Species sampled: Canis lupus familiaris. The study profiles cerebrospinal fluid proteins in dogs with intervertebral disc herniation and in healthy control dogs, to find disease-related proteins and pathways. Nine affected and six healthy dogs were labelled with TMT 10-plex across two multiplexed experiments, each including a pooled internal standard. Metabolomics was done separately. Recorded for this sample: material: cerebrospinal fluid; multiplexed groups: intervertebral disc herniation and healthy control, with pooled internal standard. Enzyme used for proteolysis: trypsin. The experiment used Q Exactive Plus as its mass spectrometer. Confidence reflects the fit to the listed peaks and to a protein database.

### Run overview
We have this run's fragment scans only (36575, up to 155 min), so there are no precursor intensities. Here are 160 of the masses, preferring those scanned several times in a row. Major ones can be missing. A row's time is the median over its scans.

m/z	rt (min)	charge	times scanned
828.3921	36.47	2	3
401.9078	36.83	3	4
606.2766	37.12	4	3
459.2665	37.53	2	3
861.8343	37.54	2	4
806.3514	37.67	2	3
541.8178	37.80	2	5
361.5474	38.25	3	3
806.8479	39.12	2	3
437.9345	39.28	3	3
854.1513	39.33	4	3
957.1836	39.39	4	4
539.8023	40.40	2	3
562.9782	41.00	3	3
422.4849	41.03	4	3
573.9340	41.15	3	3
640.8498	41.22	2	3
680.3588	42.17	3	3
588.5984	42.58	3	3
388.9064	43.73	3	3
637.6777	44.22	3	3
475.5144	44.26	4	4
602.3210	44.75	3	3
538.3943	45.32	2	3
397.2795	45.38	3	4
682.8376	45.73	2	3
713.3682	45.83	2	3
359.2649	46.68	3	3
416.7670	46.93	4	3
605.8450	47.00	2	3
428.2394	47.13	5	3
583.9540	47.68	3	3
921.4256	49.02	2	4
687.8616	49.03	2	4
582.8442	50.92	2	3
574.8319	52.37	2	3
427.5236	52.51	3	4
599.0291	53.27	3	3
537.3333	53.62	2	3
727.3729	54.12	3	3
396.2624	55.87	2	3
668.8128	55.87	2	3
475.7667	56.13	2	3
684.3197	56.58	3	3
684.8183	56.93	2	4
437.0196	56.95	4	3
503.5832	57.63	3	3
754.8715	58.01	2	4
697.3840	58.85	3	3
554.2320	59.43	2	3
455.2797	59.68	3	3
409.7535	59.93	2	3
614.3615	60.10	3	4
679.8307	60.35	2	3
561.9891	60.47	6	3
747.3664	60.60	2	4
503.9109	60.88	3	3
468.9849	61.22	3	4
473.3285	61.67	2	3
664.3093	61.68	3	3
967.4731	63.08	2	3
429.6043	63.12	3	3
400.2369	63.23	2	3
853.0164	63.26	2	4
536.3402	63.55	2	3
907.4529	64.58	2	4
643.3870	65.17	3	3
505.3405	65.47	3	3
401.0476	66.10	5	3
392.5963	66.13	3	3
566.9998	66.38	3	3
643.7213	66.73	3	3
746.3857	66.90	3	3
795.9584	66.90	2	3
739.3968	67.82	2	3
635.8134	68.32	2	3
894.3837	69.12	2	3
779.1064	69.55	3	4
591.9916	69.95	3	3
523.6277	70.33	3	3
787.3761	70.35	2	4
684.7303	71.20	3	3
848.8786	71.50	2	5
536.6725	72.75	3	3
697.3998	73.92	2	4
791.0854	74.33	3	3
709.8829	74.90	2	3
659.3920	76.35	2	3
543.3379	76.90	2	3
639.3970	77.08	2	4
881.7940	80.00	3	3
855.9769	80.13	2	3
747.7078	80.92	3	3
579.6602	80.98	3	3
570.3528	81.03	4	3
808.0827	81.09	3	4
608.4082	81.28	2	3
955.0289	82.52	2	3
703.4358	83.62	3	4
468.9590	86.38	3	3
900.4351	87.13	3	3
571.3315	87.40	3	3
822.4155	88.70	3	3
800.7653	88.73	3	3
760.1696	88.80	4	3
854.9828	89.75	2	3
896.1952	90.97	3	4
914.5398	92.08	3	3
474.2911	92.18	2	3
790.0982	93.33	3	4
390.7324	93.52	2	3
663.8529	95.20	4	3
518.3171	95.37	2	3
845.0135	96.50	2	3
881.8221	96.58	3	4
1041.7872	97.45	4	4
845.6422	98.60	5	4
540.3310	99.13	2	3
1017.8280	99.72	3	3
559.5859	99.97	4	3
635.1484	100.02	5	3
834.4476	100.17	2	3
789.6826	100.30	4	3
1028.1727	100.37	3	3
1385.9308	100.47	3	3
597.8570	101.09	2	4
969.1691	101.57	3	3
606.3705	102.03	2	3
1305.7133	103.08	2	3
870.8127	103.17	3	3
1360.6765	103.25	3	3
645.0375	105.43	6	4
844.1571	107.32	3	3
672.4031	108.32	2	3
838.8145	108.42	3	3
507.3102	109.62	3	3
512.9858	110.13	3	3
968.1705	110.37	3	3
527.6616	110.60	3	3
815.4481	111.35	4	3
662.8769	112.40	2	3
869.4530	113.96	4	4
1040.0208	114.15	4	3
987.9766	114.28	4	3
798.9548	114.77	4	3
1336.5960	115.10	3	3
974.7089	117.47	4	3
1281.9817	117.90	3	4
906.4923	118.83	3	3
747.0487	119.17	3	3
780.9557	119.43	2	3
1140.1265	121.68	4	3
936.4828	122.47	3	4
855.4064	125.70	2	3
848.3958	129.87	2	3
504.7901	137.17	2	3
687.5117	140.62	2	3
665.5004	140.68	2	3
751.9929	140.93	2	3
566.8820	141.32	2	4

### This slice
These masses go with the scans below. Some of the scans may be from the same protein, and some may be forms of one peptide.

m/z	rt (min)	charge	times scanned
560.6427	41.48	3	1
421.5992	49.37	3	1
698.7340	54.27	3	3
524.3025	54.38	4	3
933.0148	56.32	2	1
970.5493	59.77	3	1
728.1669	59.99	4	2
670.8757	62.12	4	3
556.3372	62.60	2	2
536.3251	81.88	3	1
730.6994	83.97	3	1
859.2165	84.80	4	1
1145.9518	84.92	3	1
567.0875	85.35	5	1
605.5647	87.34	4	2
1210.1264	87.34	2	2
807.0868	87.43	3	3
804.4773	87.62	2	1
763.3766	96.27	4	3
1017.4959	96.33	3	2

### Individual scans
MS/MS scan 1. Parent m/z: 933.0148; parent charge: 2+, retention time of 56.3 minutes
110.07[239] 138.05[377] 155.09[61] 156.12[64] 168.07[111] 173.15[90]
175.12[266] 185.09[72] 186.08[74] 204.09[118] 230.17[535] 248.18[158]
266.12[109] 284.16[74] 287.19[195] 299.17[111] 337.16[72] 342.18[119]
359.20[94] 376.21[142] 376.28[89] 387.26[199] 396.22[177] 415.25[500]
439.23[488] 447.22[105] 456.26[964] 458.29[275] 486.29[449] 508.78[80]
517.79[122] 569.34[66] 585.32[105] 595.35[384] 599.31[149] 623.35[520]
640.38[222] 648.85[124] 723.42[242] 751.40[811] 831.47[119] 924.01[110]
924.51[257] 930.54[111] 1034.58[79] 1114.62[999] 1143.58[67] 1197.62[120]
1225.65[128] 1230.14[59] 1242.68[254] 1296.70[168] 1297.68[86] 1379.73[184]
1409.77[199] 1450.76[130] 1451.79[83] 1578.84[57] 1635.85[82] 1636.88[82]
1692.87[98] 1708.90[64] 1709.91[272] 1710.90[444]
Assignment: (+229.16)-GQAHQPSVYVLPPSR - 0.99
Source protein: Ig-like domain-containing protein (A0A8C0Q6U1)
Peak identities: 110.07 (Imm-H), 175.12 (y1), 185.09 (PS internal), 230.17 (cleaved tag), 266.12 (HQ internal), 284.16 (PSV internal), 287.19 (b1), 337.16 (QAH internal), 342.18 (y3-NH3), 359.20 (y3), 387.26 (a2), 415.25 (b2), 439.23 (y4-NH3), 447.22 (PSVY internal), 456.26 (y4), 458.29 (a3), 486.29 (b3), 508.78 (b8-H2O(2+)), 517.79 (b8(2+)), 569.34 (y5), 595.35 (a4), 599.31 (b9(2+)), 623.35 (b4), 648.85 (b10(2+)), 751.40 (b5), 831.47 (y7), 924.01 (parent-H2O(2+)), 924.51 (parent-NH3(2+)), 930.54 (y8), 1114.62 (y10), 1197.62 (b9), 1225.65 (y11-NH3), 1242.68 (y11), 1296.70 (b10), 1379.73 (y12), 1409.77 (b11), 1450.76 (y13), 1578.84 (y14)

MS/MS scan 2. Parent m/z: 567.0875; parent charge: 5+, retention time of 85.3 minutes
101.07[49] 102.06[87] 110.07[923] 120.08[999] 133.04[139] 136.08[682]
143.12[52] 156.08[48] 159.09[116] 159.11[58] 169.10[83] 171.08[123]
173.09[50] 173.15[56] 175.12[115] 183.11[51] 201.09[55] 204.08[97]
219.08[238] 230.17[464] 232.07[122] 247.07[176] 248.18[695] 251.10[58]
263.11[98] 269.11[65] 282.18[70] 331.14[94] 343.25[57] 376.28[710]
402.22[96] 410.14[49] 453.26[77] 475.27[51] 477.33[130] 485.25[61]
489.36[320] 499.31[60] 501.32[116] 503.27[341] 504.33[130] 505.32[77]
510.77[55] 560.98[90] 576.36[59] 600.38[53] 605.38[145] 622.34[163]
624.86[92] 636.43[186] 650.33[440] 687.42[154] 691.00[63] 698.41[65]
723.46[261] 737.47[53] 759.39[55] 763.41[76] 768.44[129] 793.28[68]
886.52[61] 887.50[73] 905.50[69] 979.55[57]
Assignment: (+229.16)-GDTFIC(+57.02)AVMHEALHN(+0.98)HYTQK(+229.16) - 0.75; (+229.16)-GDTFIC(+57.02)AVMHEALHNHYTQK(+229.16) picked at isotope +1 - 0.20
Either deamidation, or the instrument picked a heavier isotope.
Source protein: Ig-like domain-containing protein (A0A8C0Q6U1)
Peak identities (best match): 101.07 (Imm-Q), 102.06 (Imm-E), 110.07 (Imm-H), 120.08 (Imm-F), 133.04 (Imm-C(cam)), 136.08 (Imm-Y), 173.09 (EA-CO internal), 201.09 (EA internal), 204.08 (C(+57.02)A-CO internal), 230.17 (cleaved tag), 232.07 (C(+57.02)A internal), 269.11 (MH internal), 331.14 (C(+57.02)AV internal), 376.28 (y1), 402.22 (b2), 453.26 (y5(2+)), 475.27 (a3), 485.25 (b3-H2O), 503.27 (b3), 504.33 (y2), 510.77 (y6(2+)), 605.38 (y3), 622.34 (a4), 650.33 (b4), 763.41 (b5), 768.44 (y4), 887.50 (y5-H2O), 905.50 (y5)

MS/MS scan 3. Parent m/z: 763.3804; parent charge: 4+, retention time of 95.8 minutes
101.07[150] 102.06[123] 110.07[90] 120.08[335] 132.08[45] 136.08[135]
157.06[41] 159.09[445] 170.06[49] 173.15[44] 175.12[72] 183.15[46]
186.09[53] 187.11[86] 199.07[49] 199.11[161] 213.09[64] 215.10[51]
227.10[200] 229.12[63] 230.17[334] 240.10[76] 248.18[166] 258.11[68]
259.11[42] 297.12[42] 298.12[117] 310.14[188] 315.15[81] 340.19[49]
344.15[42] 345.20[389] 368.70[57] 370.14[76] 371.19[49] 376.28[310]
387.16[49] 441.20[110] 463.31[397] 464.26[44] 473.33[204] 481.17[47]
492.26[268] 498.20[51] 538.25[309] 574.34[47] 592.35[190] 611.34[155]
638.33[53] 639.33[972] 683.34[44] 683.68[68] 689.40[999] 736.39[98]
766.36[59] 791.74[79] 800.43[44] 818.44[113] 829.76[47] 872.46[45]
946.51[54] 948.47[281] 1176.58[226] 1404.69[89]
Assignment: (+229.16)-DFFPPDIDVEWQSNGQQEPESK(+229.16) - 0.90
Source protein: Ig-like domain-containing protein (A0A8C0Q6U1)
Peak identities: 101.07 (Imm-Q), 102.06 (Imm-E), 120.08 (Imm-F), 159.09 (Imm-W), 186.09 (GQ internal), 187.11 (DV-CO internal), 199.11 (EP-CO internal), 213.09 (PD internal), 215.10 (DV internal), 227.10 (EP internal), 229.12 (DI internal), 230.17 (cleaved tag), 240.10 (QE-H2O internal), 258.11 (QE internal), 259.11 (SNG internal), 310.14 (PPD internal), 315.15 (WQ internal), 344.15 (DID internal), 376.28 (y1), 387.16 (QSNG internal), 441.20 (PDID internal), 463.31 (y2), 492.26 (b2), 538.25 (PPDID internal), 574.34 (y3-H2O), 592.35 (y3), 611.34 (a3), 639.33 (b3), 689.40 (y4), 736.39 (b4), 800.43 (y5-H2O), 818.44 (y5), 946.51 (y6), 948.47 (b6), 1176.58 (b8), 1404.69 (b10)

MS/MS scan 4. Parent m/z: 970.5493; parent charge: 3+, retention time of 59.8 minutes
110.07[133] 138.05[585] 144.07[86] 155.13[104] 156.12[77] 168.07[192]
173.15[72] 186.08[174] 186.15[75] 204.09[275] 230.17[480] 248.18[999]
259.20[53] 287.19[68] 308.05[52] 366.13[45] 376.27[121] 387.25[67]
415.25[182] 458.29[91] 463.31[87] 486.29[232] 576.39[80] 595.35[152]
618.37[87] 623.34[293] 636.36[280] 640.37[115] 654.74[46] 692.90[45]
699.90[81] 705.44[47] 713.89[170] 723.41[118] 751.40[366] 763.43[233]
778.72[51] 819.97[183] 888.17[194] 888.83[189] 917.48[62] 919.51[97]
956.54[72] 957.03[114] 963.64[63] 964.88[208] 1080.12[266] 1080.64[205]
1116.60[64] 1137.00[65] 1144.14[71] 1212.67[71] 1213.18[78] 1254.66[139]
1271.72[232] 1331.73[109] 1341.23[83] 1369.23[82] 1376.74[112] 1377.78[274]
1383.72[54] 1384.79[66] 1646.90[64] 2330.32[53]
Assignment: (+229.16)-ARGQAHQPSVYVLPPSREELSK(+229.16) picked at isotope +2 - 0.85
Source protein: Ig-like domain-containing protein (A0A8C0Q6U1)
Peak identities: 110.07 (Imm-H), 230.17 (cleaved tag), 376.27 (y1), 463.31 (y2), 576.39 (y3), 636.36 (y9(2+)), 692.90 (y10(2+)), 705.44 (y4), 956.54 (y15-H2O(2+)), 957.03 (y15-NH3(2+)), 1271.72 (y9), 1384.79 (y10)

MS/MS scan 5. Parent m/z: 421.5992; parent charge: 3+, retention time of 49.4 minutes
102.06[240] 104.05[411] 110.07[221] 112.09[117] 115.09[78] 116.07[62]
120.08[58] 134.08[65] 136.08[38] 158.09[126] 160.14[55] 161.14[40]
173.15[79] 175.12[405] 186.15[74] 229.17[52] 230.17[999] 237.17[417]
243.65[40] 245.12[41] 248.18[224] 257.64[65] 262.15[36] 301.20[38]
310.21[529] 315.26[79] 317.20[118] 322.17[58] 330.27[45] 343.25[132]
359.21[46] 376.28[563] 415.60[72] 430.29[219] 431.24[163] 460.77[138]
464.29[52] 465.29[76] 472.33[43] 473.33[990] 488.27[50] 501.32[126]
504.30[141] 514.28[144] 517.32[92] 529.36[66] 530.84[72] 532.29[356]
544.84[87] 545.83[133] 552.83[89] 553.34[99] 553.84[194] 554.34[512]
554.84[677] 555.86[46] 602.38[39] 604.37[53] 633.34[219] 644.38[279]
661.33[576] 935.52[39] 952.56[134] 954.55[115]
Assignment: (+229.16)-LSVDK(+229.16)SR - 0.99
Source protein: Ig-like domain-containing protein (A0A8C0Q6U1)
Peak identities: 112.09 (Imm-R-NH3), 158.09 (y1-NH3), 175.12 (y1), 230.17 (cleaved tag), 245.12 (y2-NH3), 262.15 (y2), 301.20 (y3-H2O(2+)), 310.21 (y3(2+)), 315.26 (a1), 343.25 (b1), 359.21 (y4-NH3(2+)), 415.60 (parent-H2O(3+)), 430.29 (b2), 460.77 (y6(2+)), 501.32 (b5(2+)), 529.36 (b3), 544.84 (b6(2+)), 602.38 (y3-NH3), 644.38 (b4)

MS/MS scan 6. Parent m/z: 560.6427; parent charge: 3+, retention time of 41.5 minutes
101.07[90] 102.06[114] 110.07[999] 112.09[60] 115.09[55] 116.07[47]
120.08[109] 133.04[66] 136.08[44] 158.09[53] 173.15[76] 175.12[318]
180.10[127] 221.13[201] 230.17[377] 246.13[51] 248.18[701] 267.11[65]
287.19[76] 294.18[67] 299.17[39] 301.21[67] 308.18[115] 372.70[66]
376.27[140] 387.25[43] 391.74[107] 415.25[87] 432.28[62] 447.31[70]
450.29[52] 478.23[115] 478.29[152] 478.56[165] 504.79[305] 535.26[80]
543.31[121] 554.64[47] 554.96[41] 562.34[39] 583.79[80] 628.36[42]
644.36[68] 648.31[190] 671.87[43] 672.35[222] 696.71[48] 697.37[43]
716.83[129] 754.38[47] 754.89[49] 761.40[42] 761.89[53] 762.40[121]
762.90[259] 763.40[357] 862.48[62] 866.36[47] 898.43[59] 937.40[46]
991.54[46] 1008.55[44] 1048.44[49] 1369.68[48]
Assignment: (+229.16)-GQQEPESK(+229.16)YR - 0.99
Source protein: Ig-like domain-containing protein (A0A8C0Q6U1)
Peak identities: 101.07 (Imm-Q), 102.06 (Imm-E), 112.09 (Imm-R-NH3), 136.08 (Imm-Y), 158.09 (y1-NH3), 175.12 (y1), 230.17 (cleaved tag), 287.19 (b1), 387.25 (a2), 391.74 (y4(2+)), 415.25 (b2), 504.79 (y6(2+)), 543.31 (b3), 554.64 (parent-H2O(3+)), 554.96 (parent-NH3(3+)), 644.36 (a4), 671.87 (b8(2+)), 672.35 (b4), 697.37 (y9(2+)), 898.43 (b6), 991.54 (y6-NH3), 1008.55 (y6)

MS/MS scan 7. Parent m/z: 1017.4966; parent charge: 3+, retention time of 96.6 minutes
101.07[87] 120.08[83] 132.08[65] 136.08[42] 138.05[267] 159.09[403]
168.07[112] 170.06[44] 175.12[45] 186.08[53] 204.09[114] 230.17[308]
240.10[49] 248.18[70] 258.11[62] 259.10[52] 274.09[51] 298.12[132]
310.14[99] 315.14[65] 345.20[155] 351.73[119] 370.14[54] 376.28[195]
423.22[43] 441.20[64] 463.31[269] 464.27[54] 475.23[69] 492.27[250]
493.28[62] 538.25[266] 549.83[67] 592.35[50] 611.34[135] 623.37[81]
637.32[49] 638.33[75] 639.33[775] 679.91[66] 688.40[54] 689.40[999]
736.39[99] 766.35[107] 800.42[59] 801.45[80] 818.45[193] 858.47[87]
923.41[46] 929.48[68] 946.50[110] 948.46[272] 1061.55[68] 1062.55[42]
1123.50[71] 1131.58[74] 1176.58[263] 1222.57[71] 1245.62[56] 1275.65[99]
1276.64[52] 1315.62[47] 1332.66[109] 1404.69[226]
The same neutral mass as scan 3, at another charge. The peaks in common include scan 3's b8, b10, y1, y2, y3, y4, y5 and y6.
Assignment: (+229.16)-DFFPPDIDVEWQSNGQQEPESK(+229.16) - 0.99
Source protein: Ig-like domain-containing protein (A0A8C0Q6U1)
Peak identities: 101.07 (Imm-Q), 120.08 (Imm-F), 159.09 (Imm-W), 230.17 (cleaved tag), 240.10 (QE-H2O internal), 258.11 (QE internal), 259.10 (SNG internal), 310.14 (PPD internal), 315.14 (WQ internal), 345.20 (b1), 376.28 (y1), 423.22 (PPDI internal), 441.20 (PDID internal), 463.31 (y2), 464.27 (a2), 492.27 (b2), 538.25 (PPDID internal), 592.35 (y3), 611.34 (a3), 637.32 (PPDIDV internal), 639.33 (b3), 689.40 (y4), 736.39 (b4), 818.45 (y5), 929.48 (y6-NH3), 946.50 (y6), 948.46 (b6), 1061.55 (b7), 1131.58 (y8), 1176.58 (b8), 1245.62 (y9), 1275.65 (b9), 1315.62 (y10-NH3), 1332.66 (y10), 1404.69 (b10)

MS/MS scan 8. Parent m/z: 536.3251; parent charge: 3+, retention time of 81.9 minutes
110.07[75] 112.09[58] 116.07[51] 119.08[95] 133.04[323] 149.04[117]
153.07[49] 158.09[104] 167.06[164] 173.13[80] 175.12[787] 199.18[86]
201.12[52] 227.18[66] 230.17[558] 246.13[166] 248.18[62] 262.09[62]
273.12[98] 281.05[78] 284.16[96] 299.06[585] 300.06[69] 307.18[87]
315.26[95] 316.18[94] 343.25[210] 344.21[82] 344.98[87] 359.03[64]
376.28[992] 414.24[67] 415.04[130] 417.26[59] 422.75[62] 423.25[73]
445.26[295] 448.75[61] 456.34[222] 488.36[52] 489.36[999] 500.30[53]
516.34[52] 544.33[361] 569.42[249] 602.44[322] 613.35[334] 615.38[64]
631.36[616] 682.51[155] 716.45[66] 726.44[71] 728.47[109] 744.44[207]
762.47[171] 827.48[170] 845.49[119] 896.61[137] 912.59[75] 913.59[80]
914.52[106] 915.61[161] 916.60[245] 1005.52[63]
Assignment: (+229.16)-NTVSLTC(+57.02)LIK(+229.16) - 0.99
Source protein: Ig-like domain-containing protein (A0A8C0Q6U1)
Peak identities: 133.04 (Imm-C(cam)), 173.13 (TV-CO internal), 199.18 (LI-CO internal), 201.12 (TV internal), 227.18 (LI internal), 230.17 (cleaved tag), 262.09 (TC(+57.02) internal), 344.21 (b1), 376.28 (y1), 417.26 (a2), 445.26 (b2), 489.36 (y2), 516.34 (a3), 544.33 (b3), 602.44 (y3), 613.35 (b4-H2O), 631.36 (b4), 716.45 (a5), 726.44 (b5-H2O), 744.44 (b5), 762.47 (y4), 827.48 (b6-H2O), 845.49 (b6), 1005.52 (b7)

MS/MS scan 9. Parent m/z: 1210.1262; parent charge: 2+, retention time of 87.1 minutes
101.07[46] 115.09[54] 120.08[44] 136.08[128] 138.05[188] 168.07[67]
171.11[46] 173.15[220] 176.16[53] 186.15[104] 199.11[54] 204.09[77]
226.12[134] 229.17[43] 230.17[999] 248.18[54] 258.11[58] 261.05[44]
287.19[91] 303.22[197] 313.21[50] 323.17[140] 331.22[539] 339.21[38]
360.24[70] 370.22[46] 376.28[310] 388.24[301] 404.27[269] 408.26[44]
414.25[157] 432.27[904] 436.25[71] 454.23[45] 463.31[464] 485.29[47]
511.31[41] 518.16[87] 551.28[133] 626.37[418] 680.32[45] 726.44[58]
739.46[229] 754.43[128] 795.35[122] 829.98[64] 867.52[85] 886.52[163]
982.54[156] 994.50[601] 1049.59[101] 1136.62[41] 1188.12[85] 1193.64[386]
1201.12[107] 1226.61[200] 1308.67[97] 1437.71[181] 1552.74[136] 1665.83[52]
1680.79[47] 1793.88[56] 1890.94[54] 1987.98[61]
Assignment: (+229.16)-TTPPQLDEDGSYFLYSK(+229.16) - 0.99
Source protein: Ig-like domain-containing protein (A0A8C0Q6U1)
Peak identities: 101.07 (Imm-Q), 120.08 (Imm-F), 136.08 (Imm-Y), 171.11 (TP-CO internal), 199.11 (TP internal), 226.12 (PQ internal), 230.17 (cleaved tag), 303.22 (a1), 323.17 (PPQ internal), 331.22 (b1), 339.21 (PQL internal), 376.28 (y1), 404.27 (a2), 414.25 (b2-H2O), 432.27 (b2), 436.25 (PPQL internal), 454.23 (PQLD internal), 463.31 (y2), 511.31 (b3-H2O), 551.28 (PPQLD internal), 626.37 (b4), 680.32 (PPQLDE internal), 726.44 (a5), 739.46 (y4), 754.43 (b5), 867.52 (b6), 886.52 (y5), 982.54 (b7), 994.50 (y15(2+)), 1049.59 (y6), 1136.62 (y7), 1193.64 (y8), 1201.12 (parent-H2O(2+)), 1226.61 (b9), 1308.67 (y9), 1437.71 (y10), 1552.74 (y11), 1665.83 (y12), 1680.79 (b13), 1793.88 (b14), 1890.94 (y14), 1987.98 (y15)

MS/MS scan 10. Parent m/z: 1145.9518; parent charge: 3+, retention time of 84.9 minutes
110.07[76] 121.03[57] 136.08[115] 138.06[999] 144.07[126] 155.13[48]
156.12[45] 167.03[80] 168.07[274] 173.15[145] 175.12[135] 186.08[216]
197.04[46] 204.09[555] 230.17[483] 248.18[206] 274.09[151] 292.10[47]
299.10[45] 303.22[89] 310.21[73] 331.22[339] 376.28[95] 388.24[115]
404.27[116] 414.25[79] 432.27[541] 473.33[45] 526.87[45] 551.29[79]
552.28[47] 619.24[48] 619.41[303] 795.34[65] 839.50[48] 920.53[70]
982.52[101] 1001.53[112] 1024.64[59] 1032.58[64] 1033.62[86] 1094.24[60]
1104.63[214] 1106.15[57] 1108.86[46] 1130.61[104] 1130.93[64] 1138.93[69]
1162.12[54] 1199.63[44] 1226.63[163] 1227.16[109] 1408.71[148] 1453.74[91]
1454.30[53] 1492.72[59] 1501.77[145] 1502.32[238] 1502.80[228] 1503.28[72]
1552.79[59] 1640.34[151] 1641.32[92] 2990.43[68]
Assignment: (+229.16)-TTPPQLDEDGSYFLYSK(+229.16)LSVDK(+229.16)SR picked at isotope +2 - 0.90
Source protein: Ig-like domain-containing protein (A0A8C0Q6U1)
Peak identities: 136.08 (Imm-Y), 175.12 (y1), 230.17 (cleaved tag), 303.22 (a1), 310.21 (y3(2+)), 331.22 (b1), 404.27 (a2), 414.25 (b2-H2O), 432.27 (b2), 619.41 (y3), 920.53 (y6), 1001.53 (y22(3+)), 1033.62 (y7), 1104.63 (y15(2+))

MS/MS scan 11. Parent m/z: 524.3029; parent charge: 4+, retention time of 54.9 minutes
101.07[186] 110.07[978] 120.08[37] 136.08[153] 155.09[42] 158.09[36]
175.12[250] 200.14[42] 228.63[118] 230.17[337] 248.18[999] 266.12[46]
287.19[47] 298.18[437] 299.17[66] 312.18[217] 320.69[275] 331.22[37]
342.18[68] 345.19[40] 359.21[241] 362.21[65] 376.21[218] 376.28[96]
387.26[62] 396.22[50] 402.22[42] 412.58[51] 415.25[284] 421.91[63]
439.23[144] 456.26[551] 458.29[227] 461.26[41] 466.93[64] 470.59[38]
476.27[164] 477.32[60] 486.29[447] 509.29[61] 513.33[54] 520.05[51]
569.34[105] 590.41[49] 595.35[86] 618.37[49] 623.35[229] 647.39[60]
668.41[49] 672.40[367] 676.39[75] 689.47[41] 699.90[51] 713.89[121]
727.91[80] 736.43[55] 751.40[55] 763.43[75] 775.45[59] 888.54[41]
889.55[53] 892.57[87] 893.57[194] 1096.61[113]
Assignment: (+229.16)-ARGQAHQPSVYVLPPSR picked at isotope +2 - 0.65
Source protein: Ig-like domain-containing protein (A0A8C0Q6U1), if the peptide is right
Peak identities: 101.07 (Imm-Q), 110.07 (Imm-H), 136.08 (Imm-Y), 158.09 (y1-NH3), 175.12 (y1), 228.63 (y4(2+)), 230.17 (cleaved tag), 342.18 (y3-NH3), 359.21 (y3), 362.21 (VYV internal), 439.23 (y4-NH3), 456.26 (y4), 509.29 (y9(2+)), 569.34 (y5), 668.41 (y6), 1096.61 (y10-H2O)

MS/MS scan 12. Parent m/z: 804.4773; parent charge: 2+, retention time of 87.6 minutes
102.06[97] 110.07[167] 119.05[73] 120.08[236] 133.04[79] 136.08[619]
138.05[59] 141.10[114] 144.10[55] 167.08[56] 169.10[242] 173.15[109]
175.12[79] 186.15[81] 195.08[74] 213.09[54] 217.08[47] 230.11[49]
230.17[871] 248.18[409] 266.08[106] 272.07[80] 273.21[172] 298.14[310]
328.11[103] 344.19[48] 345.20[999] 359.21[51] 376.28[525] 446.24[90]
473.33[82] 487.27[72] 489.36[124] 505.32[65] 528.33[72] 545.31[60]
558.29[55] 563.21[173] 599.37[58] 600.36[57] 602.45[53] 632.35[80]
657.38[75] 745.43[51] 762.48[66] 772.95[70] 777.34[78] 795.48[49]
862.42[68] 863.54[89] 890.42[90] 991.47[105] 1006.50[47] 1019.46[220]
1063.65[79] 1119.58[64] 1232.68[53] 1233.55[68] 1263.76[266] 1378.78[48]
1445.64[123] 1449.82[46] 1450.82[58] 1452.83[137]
Against scan 8, this peptide measures about 0.99 Da heavier. Recurring here: that scan's y1, y2, y3 and y4. Moved by the same mass: scan 8's b1 to 345.20, b2 to 446.24, b3 to 545.31, b4 to 632.35, b5 to 745.43.
Assignment: (+229.16)-N(+0.98)TVSLTC(+57.02)LIK(+229.16) - 0.99
Source protein: Ig-like domain-containing protein (A0A8C0Q6U1)
Peak identities: 133.04 (Imm-C(cam)), 230.17 (cleaved tag), 345.20 (b1), 376.28 (y1), 446.24 (b2), 489.36 (y2), 545.31 (b3), 602.45 (y3), 632.35 (b4), 745.43 (b5), 762.48 (y4), 1006.50 (b7), 1063.65 (y7), 1232.68 (b9), 1263.76 (y9)

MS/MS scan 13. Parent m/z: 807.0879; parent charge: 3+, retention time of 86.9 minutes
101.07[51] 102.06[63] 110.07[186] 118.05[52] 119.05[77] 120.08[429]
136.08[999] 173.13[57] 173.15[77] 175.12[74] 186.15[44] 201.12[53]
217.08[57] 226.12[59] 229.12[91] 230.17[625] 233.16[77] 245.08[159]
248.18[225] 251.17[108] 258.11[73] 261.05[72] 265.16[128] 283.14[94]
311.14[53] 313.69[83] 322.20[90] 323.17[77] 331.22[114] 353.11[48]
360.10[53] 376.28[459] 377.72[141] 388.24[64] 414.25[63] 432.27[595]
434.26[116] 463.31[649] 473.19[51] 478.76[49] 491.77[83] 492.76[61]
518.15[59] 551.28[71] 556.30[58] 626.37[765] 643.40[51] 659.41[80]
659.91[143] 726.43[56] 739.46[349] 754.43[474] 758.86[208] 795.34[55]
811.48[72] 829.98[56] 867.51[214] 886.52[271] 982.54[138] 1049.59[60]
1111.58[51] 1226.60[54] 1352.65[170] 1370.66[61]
The same neutral mass as scan 9, at another charge and at about the same time. The peaks in common include scan 9's b6, b7, b9, y1, y2, y4, y5 and y6.
Assignment: (+229.16)-TTPPQLDEDGSYFLYSK(+229.16) - 0.99
Source protein: Ig-like domain-containing protein (A0A8C0Q6U1)
Peak identities: 101.07 (Imm-Q), 102.06 (Imm-E), 120.08 (Imm-F), 136.08 (Imm-Y), 201.12 (LD-CO internal), 217.08 (DE-CO internal), 226.12 (PQ internal), 229.12 (LD internal), 230.17 (cleaved tag), 245.08 (DE internal), 283.14 (YF-CO internal), 311.14 (YF internal), 313.69 (y3(2+)), 323.17 (PPQ internal), 331.22 (b1), 360.10 (DED internal), 376.28 (y1), 414.25 (b2-H2O), 432.27 (b2), 463.31 (y2), 473.19 (LDED internal), 551.28 (PPQLD internal), 626.37 (b4), 726.43 (a5), 739.46 (y4), 754.43 (b5), 867.51 (b6), 886.52 (y5), 982.54 (b7), 1049.59 (y6), 1111.58 (b8), 1226.60 (b9), 1352.65 (b11-H2O), 1370.66 (b11)

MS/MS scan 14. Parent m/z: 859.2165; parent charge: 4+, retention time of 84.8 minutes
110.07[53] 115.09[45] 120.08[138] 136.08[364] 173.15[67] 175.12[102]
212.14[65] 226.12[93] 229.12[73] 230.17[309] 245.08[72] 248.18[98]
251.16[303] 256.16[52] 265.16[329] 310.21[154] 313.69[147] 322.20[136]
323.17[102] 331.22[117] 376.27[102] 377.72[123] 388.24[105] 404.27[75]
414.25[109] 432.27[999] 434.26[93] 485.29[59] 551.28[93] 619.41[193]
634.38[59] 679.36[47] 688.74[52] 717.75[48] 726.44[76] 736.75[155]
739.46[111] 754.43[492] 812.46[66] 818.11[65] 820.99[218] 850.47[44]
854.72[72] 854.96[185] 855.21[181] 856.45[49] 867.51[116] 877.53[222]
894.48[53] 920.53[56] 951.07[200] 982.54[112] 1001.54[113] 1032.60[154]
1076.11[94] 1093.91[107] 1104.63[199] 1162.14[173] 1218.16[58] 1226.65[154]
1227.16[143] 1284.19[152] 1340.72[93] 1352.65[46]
Compared with scan 13, the neutral mass is about 1014.60 Da heavier. Shared peaks include scan 13's b1, b2, b5, b6 and b7. Shifted by that mass, divided by the ion's charge: scan 13's y3(2+) to 820.99 (y10(2+) here).
Assignment: (+229.16)-TTPPQLDEDGSYFLYSK(+229.16)LSVDK(+229.16)SR - 0.99
Source protein: Ig-like domain-containing protein (A0A8C0Q6U1)
Peak identities: 120.08 (Imm-F), 136.08 (Imm-Y), 175.12 (y1), 226.12 (PQ internal), 229.12 (LD internal), 230.17 (cleaved tag), 245.08 (DE internal), 310.21 (y3(2+)), 323.17 (PPQ internal), 331.22 (b1), 404.27 (a2), 414.25 (b2-H2O), 432.27 (b2), 551.28 (PPQLD internal), 619.41 (y3), 634.38 (y12(3+)), 688.74 (y13(3+)), 717.75 (y14(3+)), 726.44 (a5), 736.75 (y15(3+)), 739.46 (y9(2+)), 754.43 (b5), 818.11 (y17(3+)), 820.99 (y10(2+)), 854.72 (parent-H2O(4+)), 854.96 (parent-NH3(4+)), 855.21 (parent-NH3(4+)+i), 856.45 (y18(3+)), 867.51 (b6), 877.53 (y11(2+)), 920.53 (y6), 951.07 (y12(2+)), 982.54 (b7), 1001.54 (y22(3+)), 1032.60 (y13(2+)), 1076.11 (y14(2+)), 1104.63 (y15(2+)), 1162.14 (y16(2+)), 1226.65 (y17(2+)), 1284.19 (y18(2+)), 1340.72 (y19(2+)), 1352.65 (b11-H2O)

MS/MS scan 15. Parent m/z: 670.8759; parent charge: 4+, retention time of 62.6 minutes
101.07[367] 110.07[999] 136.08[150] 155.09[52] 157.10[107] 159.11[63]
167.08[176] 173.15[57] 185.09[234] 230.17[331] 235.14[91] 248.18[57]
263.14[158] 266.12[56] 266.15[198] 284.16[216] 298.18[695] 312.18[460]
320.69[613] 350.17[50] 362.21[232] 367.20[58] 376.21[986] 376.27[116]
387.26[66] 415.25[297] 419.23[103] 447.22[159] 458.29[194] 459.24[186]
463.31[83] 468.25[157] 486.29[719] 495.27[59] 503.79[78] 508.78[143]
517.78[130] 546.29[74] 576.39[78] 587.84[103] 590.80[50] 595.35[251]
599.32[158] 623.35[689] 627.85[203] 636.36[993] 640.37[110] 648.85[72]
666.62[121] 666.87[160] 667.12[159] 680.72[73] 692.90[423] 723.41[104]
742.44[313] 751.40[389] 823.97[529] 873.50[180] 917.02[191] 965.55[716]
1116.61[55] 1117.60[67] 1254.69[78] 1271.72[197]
Against scan 1, this peptide measures about 815.46 Da heavier. Recurring here: scan 1's b2, b3, b4, b5, b8(2+), b9(2+) and b10(2+). Shifted by that mass: that scan's y4 to 1271.72 (y9 here).
Assignment: (+229.16)-GQAHQPSVYVLPPSREELSK(+229.16) - 0.99
Source protein: Ig-like domain-containing protein (A0A8C0Q6U1)
Peak identities: 101.07 (Imm-Q), 110.07 (Imm-H), 136.08 (Imm-Y), 157.10 (PS-CO internal), 167.08 (PS-H2O internal), 185.09 (PS internal), 230.17 (cleaved tag), 235.14 (VY-CO internal), 263.14 (VY internal), 266.12 (HQ internal), 266.15 (PSV-H2O internal), 284.16 (PSV internal), 312.18 (b4(2+)), 350.17 (SVY internal), 362.21 (VYV internal), 367.20 (b5-H2O(2+)), 376.21 (b5(2+)), 376.27 (y1), 387.26 (a2), 415.25 (b2), 447.22 (PSVY internal), 458.29 (a3), 459.24 (b7-H2O(2+)), 463.31 (y2), 468.25 (b7(2+)), 486.29 (b3), 508.78 (b8-H2O(2+)), 517.78 (b8(2+)), 546.29 (PSVYV internal), 576.39 (y3), 587.84 (y8(2+)), 590.80 (b9-NH3(2+)), 595.35 (a4), 599.32 (b9(2+)), 623.35 (b4), 627.85 (y9-NH3(2+)), 636.36 (y9(2+)), 648.85 (b10(2+)), 666.62 (parent-NH3(4+)), 666.87 (parent-NH3(4+)+i), 667.12 (parent-NH3(4+)+2i), 692.90 (y10(2+)), 723.41 (a5), 742.44 (y11(2+)), 751.40 (b5), 823.97 (y12(2+)), 873.50 (y13(2+)), 917.02 (y14(2+)), 965.55 (y15(2+)), 1254.69 (y9-NH3), 1271.72 (y9)

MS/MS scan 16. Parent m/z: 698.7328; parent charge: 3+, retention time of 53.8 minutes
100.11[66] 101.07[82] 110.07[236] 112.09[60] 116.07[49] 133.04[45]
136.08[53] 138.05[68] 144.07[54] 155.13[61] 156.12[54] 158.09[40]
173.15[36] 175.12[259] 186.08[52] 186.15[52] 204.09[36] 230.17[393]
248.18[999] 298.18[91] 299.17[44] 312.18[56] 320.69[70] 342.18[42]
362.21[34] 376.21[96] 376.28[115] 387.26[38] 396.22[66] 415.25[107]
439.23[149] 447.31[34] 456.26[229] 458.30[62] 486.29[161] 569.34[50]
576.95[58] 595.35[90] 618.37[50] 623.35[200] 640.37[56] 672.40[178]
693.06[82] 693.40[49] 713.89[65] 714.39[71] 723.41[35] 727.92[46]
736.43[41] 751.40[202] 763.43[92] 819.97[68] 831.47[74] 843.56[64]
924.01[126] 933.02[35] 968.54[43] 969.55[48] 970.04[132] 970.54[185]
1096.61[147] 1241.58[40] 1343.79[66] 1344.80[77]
Assignment: (+229.16)-ARGQAHQPSVYVLPPSR picked at isotope +2 - 0.60
Source protein: Ig-like domain-containing protein (A0A8C0Q6U1), if the peptide is right
Peak identities: 101.07 (Imm-Q), 110.07 (Imm-H), 112.09 (Imm-R-NH3), 136.08 (Imm-Y), 158.09 (y1-NH3), 175.12 (y1), 230.17 (cleaved tag), 342.18 (y3-NH3), 439.23 (y4-NH3), 456.26 (y4), 569.34 (y5), 831.47 (y7), 1096.61 (y10-H2O)

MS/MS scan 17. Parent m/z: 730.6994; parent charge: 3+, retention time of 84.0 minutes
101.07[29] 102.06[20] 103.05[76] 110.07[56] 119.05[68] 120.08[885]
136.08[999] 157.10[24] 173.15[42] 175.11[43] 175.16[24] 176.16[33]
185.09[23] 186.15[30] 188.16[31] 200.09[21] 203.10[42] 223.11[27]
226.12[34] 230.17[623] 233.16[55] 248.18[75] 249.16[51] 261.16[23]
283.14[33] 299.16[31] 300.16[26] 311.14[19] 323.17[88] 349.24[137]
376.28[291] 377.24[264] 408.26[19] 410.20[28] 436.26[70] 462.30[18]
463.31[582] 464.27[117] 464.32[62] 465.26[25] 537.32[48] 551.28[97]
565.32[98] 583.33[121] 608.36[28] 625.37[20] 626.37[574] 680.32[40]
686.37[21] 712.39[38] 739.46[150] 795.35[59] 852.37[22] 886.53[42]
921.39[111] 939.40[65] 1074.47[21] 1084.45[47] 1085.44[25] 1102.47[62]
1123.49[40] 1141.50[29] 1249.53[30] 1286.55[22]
Compared with scan 9, this peptide measures about 229.16 Da lighter. The peaks in common include scan 9's y1, y2, y4 and y5. Moved by the same mass: scan 9's b2 to 203.10.
Assignment: TTPPQLDEDGSYFLYSK(+229.16) - 0.90
Source protein: Ig-like domain-containing protein (A0A8C0Q6U1)
Peak identities: 101.07 (Imm-Q), 102.06 (Imm-E), 120.08 (Imm-F), 136.08 (Imm-Y), 175.11 (a2), 185.09 (b2-H2O), 203.10 (b2), 226.12 (PQ internal), 230.17 (cleaved tag), 233.16 (FL-CO internal), 261.16 (FL internal), 283.14 (YF-CO internal), 311.14 (YF internal), 323.17 (PPQ internal), 376.28 (y1), 463.31 (y2), 551.28 (PPQLD internal), 608.36 (y3-H2O), 626.37 (y3), 680.32 (PPQLDE internal), 739.46 (y4), 886.53 (y5), 1123.49 (b11-H2O), 1141.50 (b11), 1286.55 (b12-H2O)

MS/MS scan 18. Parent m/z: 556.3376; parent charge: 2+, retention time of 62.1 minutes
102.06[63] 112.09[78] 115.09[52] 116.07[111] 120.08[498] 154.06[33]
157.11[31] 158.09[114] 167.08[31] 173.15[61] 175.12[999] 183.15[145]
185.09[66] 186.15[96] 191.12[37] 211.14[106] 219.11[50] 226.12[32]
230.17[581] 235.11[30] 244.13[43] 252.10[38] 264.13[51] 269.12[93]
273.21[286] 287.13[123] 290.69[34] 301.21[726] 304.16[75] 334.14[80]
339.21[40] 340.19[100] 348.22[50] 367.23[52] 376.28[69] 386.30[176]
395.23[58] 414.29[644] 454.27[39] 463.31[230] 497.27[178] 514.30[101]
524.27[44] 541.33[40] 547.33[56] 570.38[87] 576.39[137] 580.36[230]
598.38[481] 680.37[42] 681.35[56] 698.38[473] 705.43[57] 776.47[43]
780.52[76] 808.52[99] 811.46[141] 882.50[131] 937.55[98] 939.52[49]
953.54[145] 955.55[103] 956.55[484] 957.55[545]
Assignment: (+229.16)-ALPSPIER - 0.99
Source protein: Ig-like domain-containing protein (A0A8C0Q6U1)
Peak identities: 102.06 (Imm-E), 112.09 (Imm-R-NH3), 157.11 (y1-H2O), 158.09 (y1-NH3), 167.08 (PS-H2O internal), 175.12 (y1), 183.15 (LP-CO internal), 185.09 (PS internal), 211.14 (LP internal), 230.17 (cleaved tag), 273.21 (a1), 287.13 (y2-NH3), 301.21 (b1), 304.16 (y2), 340.19 (PIE internal), 386.30 (a2), 395.23 (LPSP internal), 414.29 (b2), 497.27 (y4-NH3), 514.30 (y4), 524.27 (PSPIE internal), 547.33 (parent-H2O(2+)), 570.38 (a4), 580.36 (b4-H2O), 598.38 (b4), 680.37 (y6-H2O), 681.35 (y6-NH3), 698.38 (y6), 780.52 (a6), 808.52 (b6), 811.46 (y7), 937.55 (b7)

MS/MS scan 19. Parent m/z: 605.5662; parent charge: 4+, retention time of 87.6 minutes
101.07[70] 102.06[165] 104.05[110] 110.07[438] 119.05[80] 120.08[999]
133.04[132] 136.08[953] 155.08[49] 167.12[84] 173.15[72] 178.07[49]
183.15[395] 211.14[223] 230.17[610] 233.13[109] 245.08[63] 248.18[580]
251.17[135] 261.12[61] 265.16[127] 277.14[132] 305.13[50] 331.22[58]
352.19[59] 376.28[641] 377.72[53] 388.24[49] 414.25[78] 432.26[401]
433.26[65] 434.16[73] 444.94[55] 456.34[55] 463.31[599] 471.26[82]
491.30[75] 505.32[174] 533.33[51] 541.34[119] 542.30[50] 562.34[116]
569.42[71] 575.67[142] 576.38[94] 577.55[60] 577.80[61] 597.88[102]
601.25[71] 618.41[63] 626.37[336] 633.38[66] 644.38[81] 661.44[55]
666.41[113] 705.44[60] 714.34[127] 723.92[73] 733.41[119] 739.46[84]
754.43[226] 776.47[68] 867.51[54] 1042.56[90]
The same neutral mass as scan 9, in a different charge state. Shared peaks include that scan's b1, b2, b4, b5, b6, y1, y2 and y4.
Assignment: (+229.16)-TTPPQLDEDGSYFLYSK(+229.16) - 0.99
Source protein: Ig-like domain-containing protein (A0A8C0Q6U1)
Peak identities: 101.07 (Imm-Q), 102.06 (Imm-E), 120.08 (Imm-F), 136.08 (Imm-Y), 230.17 (cleaved tag), 245.08 (DE internal), 331.22 (b1), 376.28 (y1), 414.25 (b2-H2O), 432.26 (b2), 463.31 (y2), 626.37 (b4), 739.46 (y4), 754.43 (b5), 867.51 (b6)

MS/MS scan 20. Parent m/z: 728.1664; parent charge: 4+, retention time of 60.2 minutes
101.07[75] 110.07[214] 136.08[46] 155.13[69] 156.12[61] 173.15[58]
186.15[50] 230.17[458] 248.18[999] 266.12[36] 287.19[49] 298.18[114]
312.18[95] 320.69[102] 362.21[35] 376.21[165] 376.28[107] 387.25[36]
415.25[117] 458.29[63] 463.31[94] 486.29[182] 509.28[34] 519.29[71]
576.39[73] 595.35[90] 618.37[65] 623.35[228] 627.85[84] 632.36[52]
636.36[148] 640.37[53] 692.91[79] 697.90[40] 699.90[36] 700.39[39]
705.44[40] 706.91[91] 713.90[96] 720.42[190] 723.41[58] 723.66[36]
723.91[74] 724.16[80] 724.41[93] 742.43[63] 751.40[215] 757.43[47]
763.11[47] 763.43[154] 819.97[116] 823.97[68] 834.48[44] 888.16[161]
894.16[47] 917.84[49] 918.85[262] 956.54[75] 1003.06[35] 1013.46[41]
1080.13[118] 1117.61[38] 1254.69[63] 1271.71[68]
Assignment: (+229.16)-ARGQAHQPSVYVLPPSREELSK(+229.16) picked at isotope +2 - 0.90
Source protein: Ig-like domain-containing protein (A0A8C0Q6U1)
Peak identities: 101.07 (Imm-Q), 110.07 (Imm-H), 136.08 (Imm-Y), 230.17 (cleaved tag), 376.28 (y1), 463.31 (y2), 576.39 (y3), 627.85 (y9-NH3(2+)), 636.36 (y9(2+)), 692.91 (y10(2+)), 705.44 (y4), 723.41 (parent-NH3(4+)), 723.66 (parent-NH3(4+)+i), 723.91 (parent-NH3(4+)+2i), 724.16 (parent-NH3(4+)+3i), 742.43 (y11(2+)), 823.97 (y12(2+)), 834.48 (y5), 956.54 (y15-H2O(2+)), 1254.69 (y9-NH3), 1271.71 (y9)

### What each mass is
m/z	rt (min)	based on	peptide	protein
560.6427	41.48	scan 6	(+229.16)-GQQEPESK(+229.16)YR	Ig-like domain-containing protein (A0A8C0Q6U1)
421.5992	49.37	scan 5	(+229.16)-LSVDK(+229.16)SR	Ig-like domain-containing protein (A0A8C0Q6U1)
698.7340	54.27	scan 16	(+229.16)-ARGQAHQPSVYVLPPSR picked at isotope +2 (uncertain)	Ig-like domain-containing protein (A0A8C0Q6U1), if the peptide is right
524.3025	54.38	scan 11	(+229.16)-ARGQAHQPSVYVLPPSR picked at isotope +2 (uncertain)	Ig-like domain-containing protein (A0A8C0Q6U1), if the peptide is right
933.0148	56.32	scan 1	(+229.16)-GQAHQPSVYVLPPSR	Ig-like domain-containing protein (A0A8C0Q6U1)
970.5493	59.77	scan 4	(+229.16)-ARGQAHQPSVYVLPPSREELSK(+229.16) picked at isotope +2	Ig-like domain-containing protein (A0A8C0Q6U1)
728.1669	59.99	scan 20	(+229.16)-ARGQAHQPSVYVLPPSREELSK(+229.16) picked at isotope +2	Ig-like domain-containing protein (A0A8C0Q6U1)
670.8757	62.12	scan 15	(+229.16)-GQAHQPSVYVLPPSREELSK(+229.16)	Ig-like domain-containing protein (A0A8C0Q6U1)
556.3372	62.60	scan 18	(+229.16)-ALPSPIER	Ig-like domain-containing protein (A0A8C0Q6U1)
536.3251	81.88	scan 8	(+229.16)-NTVSLTC(+57.02)LIK(+229.16)	Ig-like domain-containing protein (A0A8C0Q6U1)
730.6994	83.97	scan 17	TTPPQLDEDGSYFLYSK(+229.16)	Ig-like domain-containing protein (A0A8C0Q6U1)
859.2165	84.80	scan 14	(+229.16)-TTPPQLDEDGSYFLYSK(+229.16)LSVDK(+229.16)SR	Ig-like domain-containing protein (A0A8C0Q6U1)
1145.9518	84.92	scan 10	(+229.16)-TTPPQLDEDGSYFLYSK(+229.16)LSVDK(+229.16)SR picked at isotope +2	Ig-like domain-containing protein (A0A8C0Q6U1)
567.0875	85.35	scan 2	(+229.16)-GDTFIC(+57.02)AVMHEALHN(+0.98)HYTQK(+229.16) (uncertain)	Ig-like domain-containing protein (A0A8C0Q6U1)
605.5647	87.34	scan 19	(+229.16)-TTPPQLDEDGSYFLYSK(+229.16)	Ig-like domain-containing protein (A0A8C0Q6U1)
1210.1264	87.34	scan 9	(+229.16)-TTPPQLDEDGSYFLYSK(+229.16)	Ig-like domain-containing protein (A0A8C0Q6U1)
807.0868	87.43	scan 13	(+229.16)-TTPPQLDEDGSYFLYSK(+229.16)	Ig-like domain-containing protein (A0A8C0Q6U1)
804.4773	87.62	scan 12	(+229.16)-N(+0.98)TVSLTC(+57.02)LIK(+229.16)	Ig-like domain-containing protein (A0A8C0Q6U1)
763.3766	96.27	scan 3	(+229.16)-DFFPPDIDVEWQSNGQQEPESK(+229.16)	Ig-like domain-containing protein (A0A8C0Q6U1)
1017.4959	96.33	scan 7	(+229.16)-DFFPPDIDVEWQSNGQQEPESK(+229.16)	Ig-like domain-containing protein (A0A8C0Q6U1)

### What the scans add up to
- Scans 1, 2, 3, 4, 5, 6, 7, 8, 9, 10, 12, 13, 14, 15, 17, 18, 19 and 20: 11 peptides of Ig-like domain-containing protein (A0A8C0Q6U1). These scans cover residues 351-358, 363-442 and 446-465 of its 473 residues. Scans 11 and 16 may belong here too.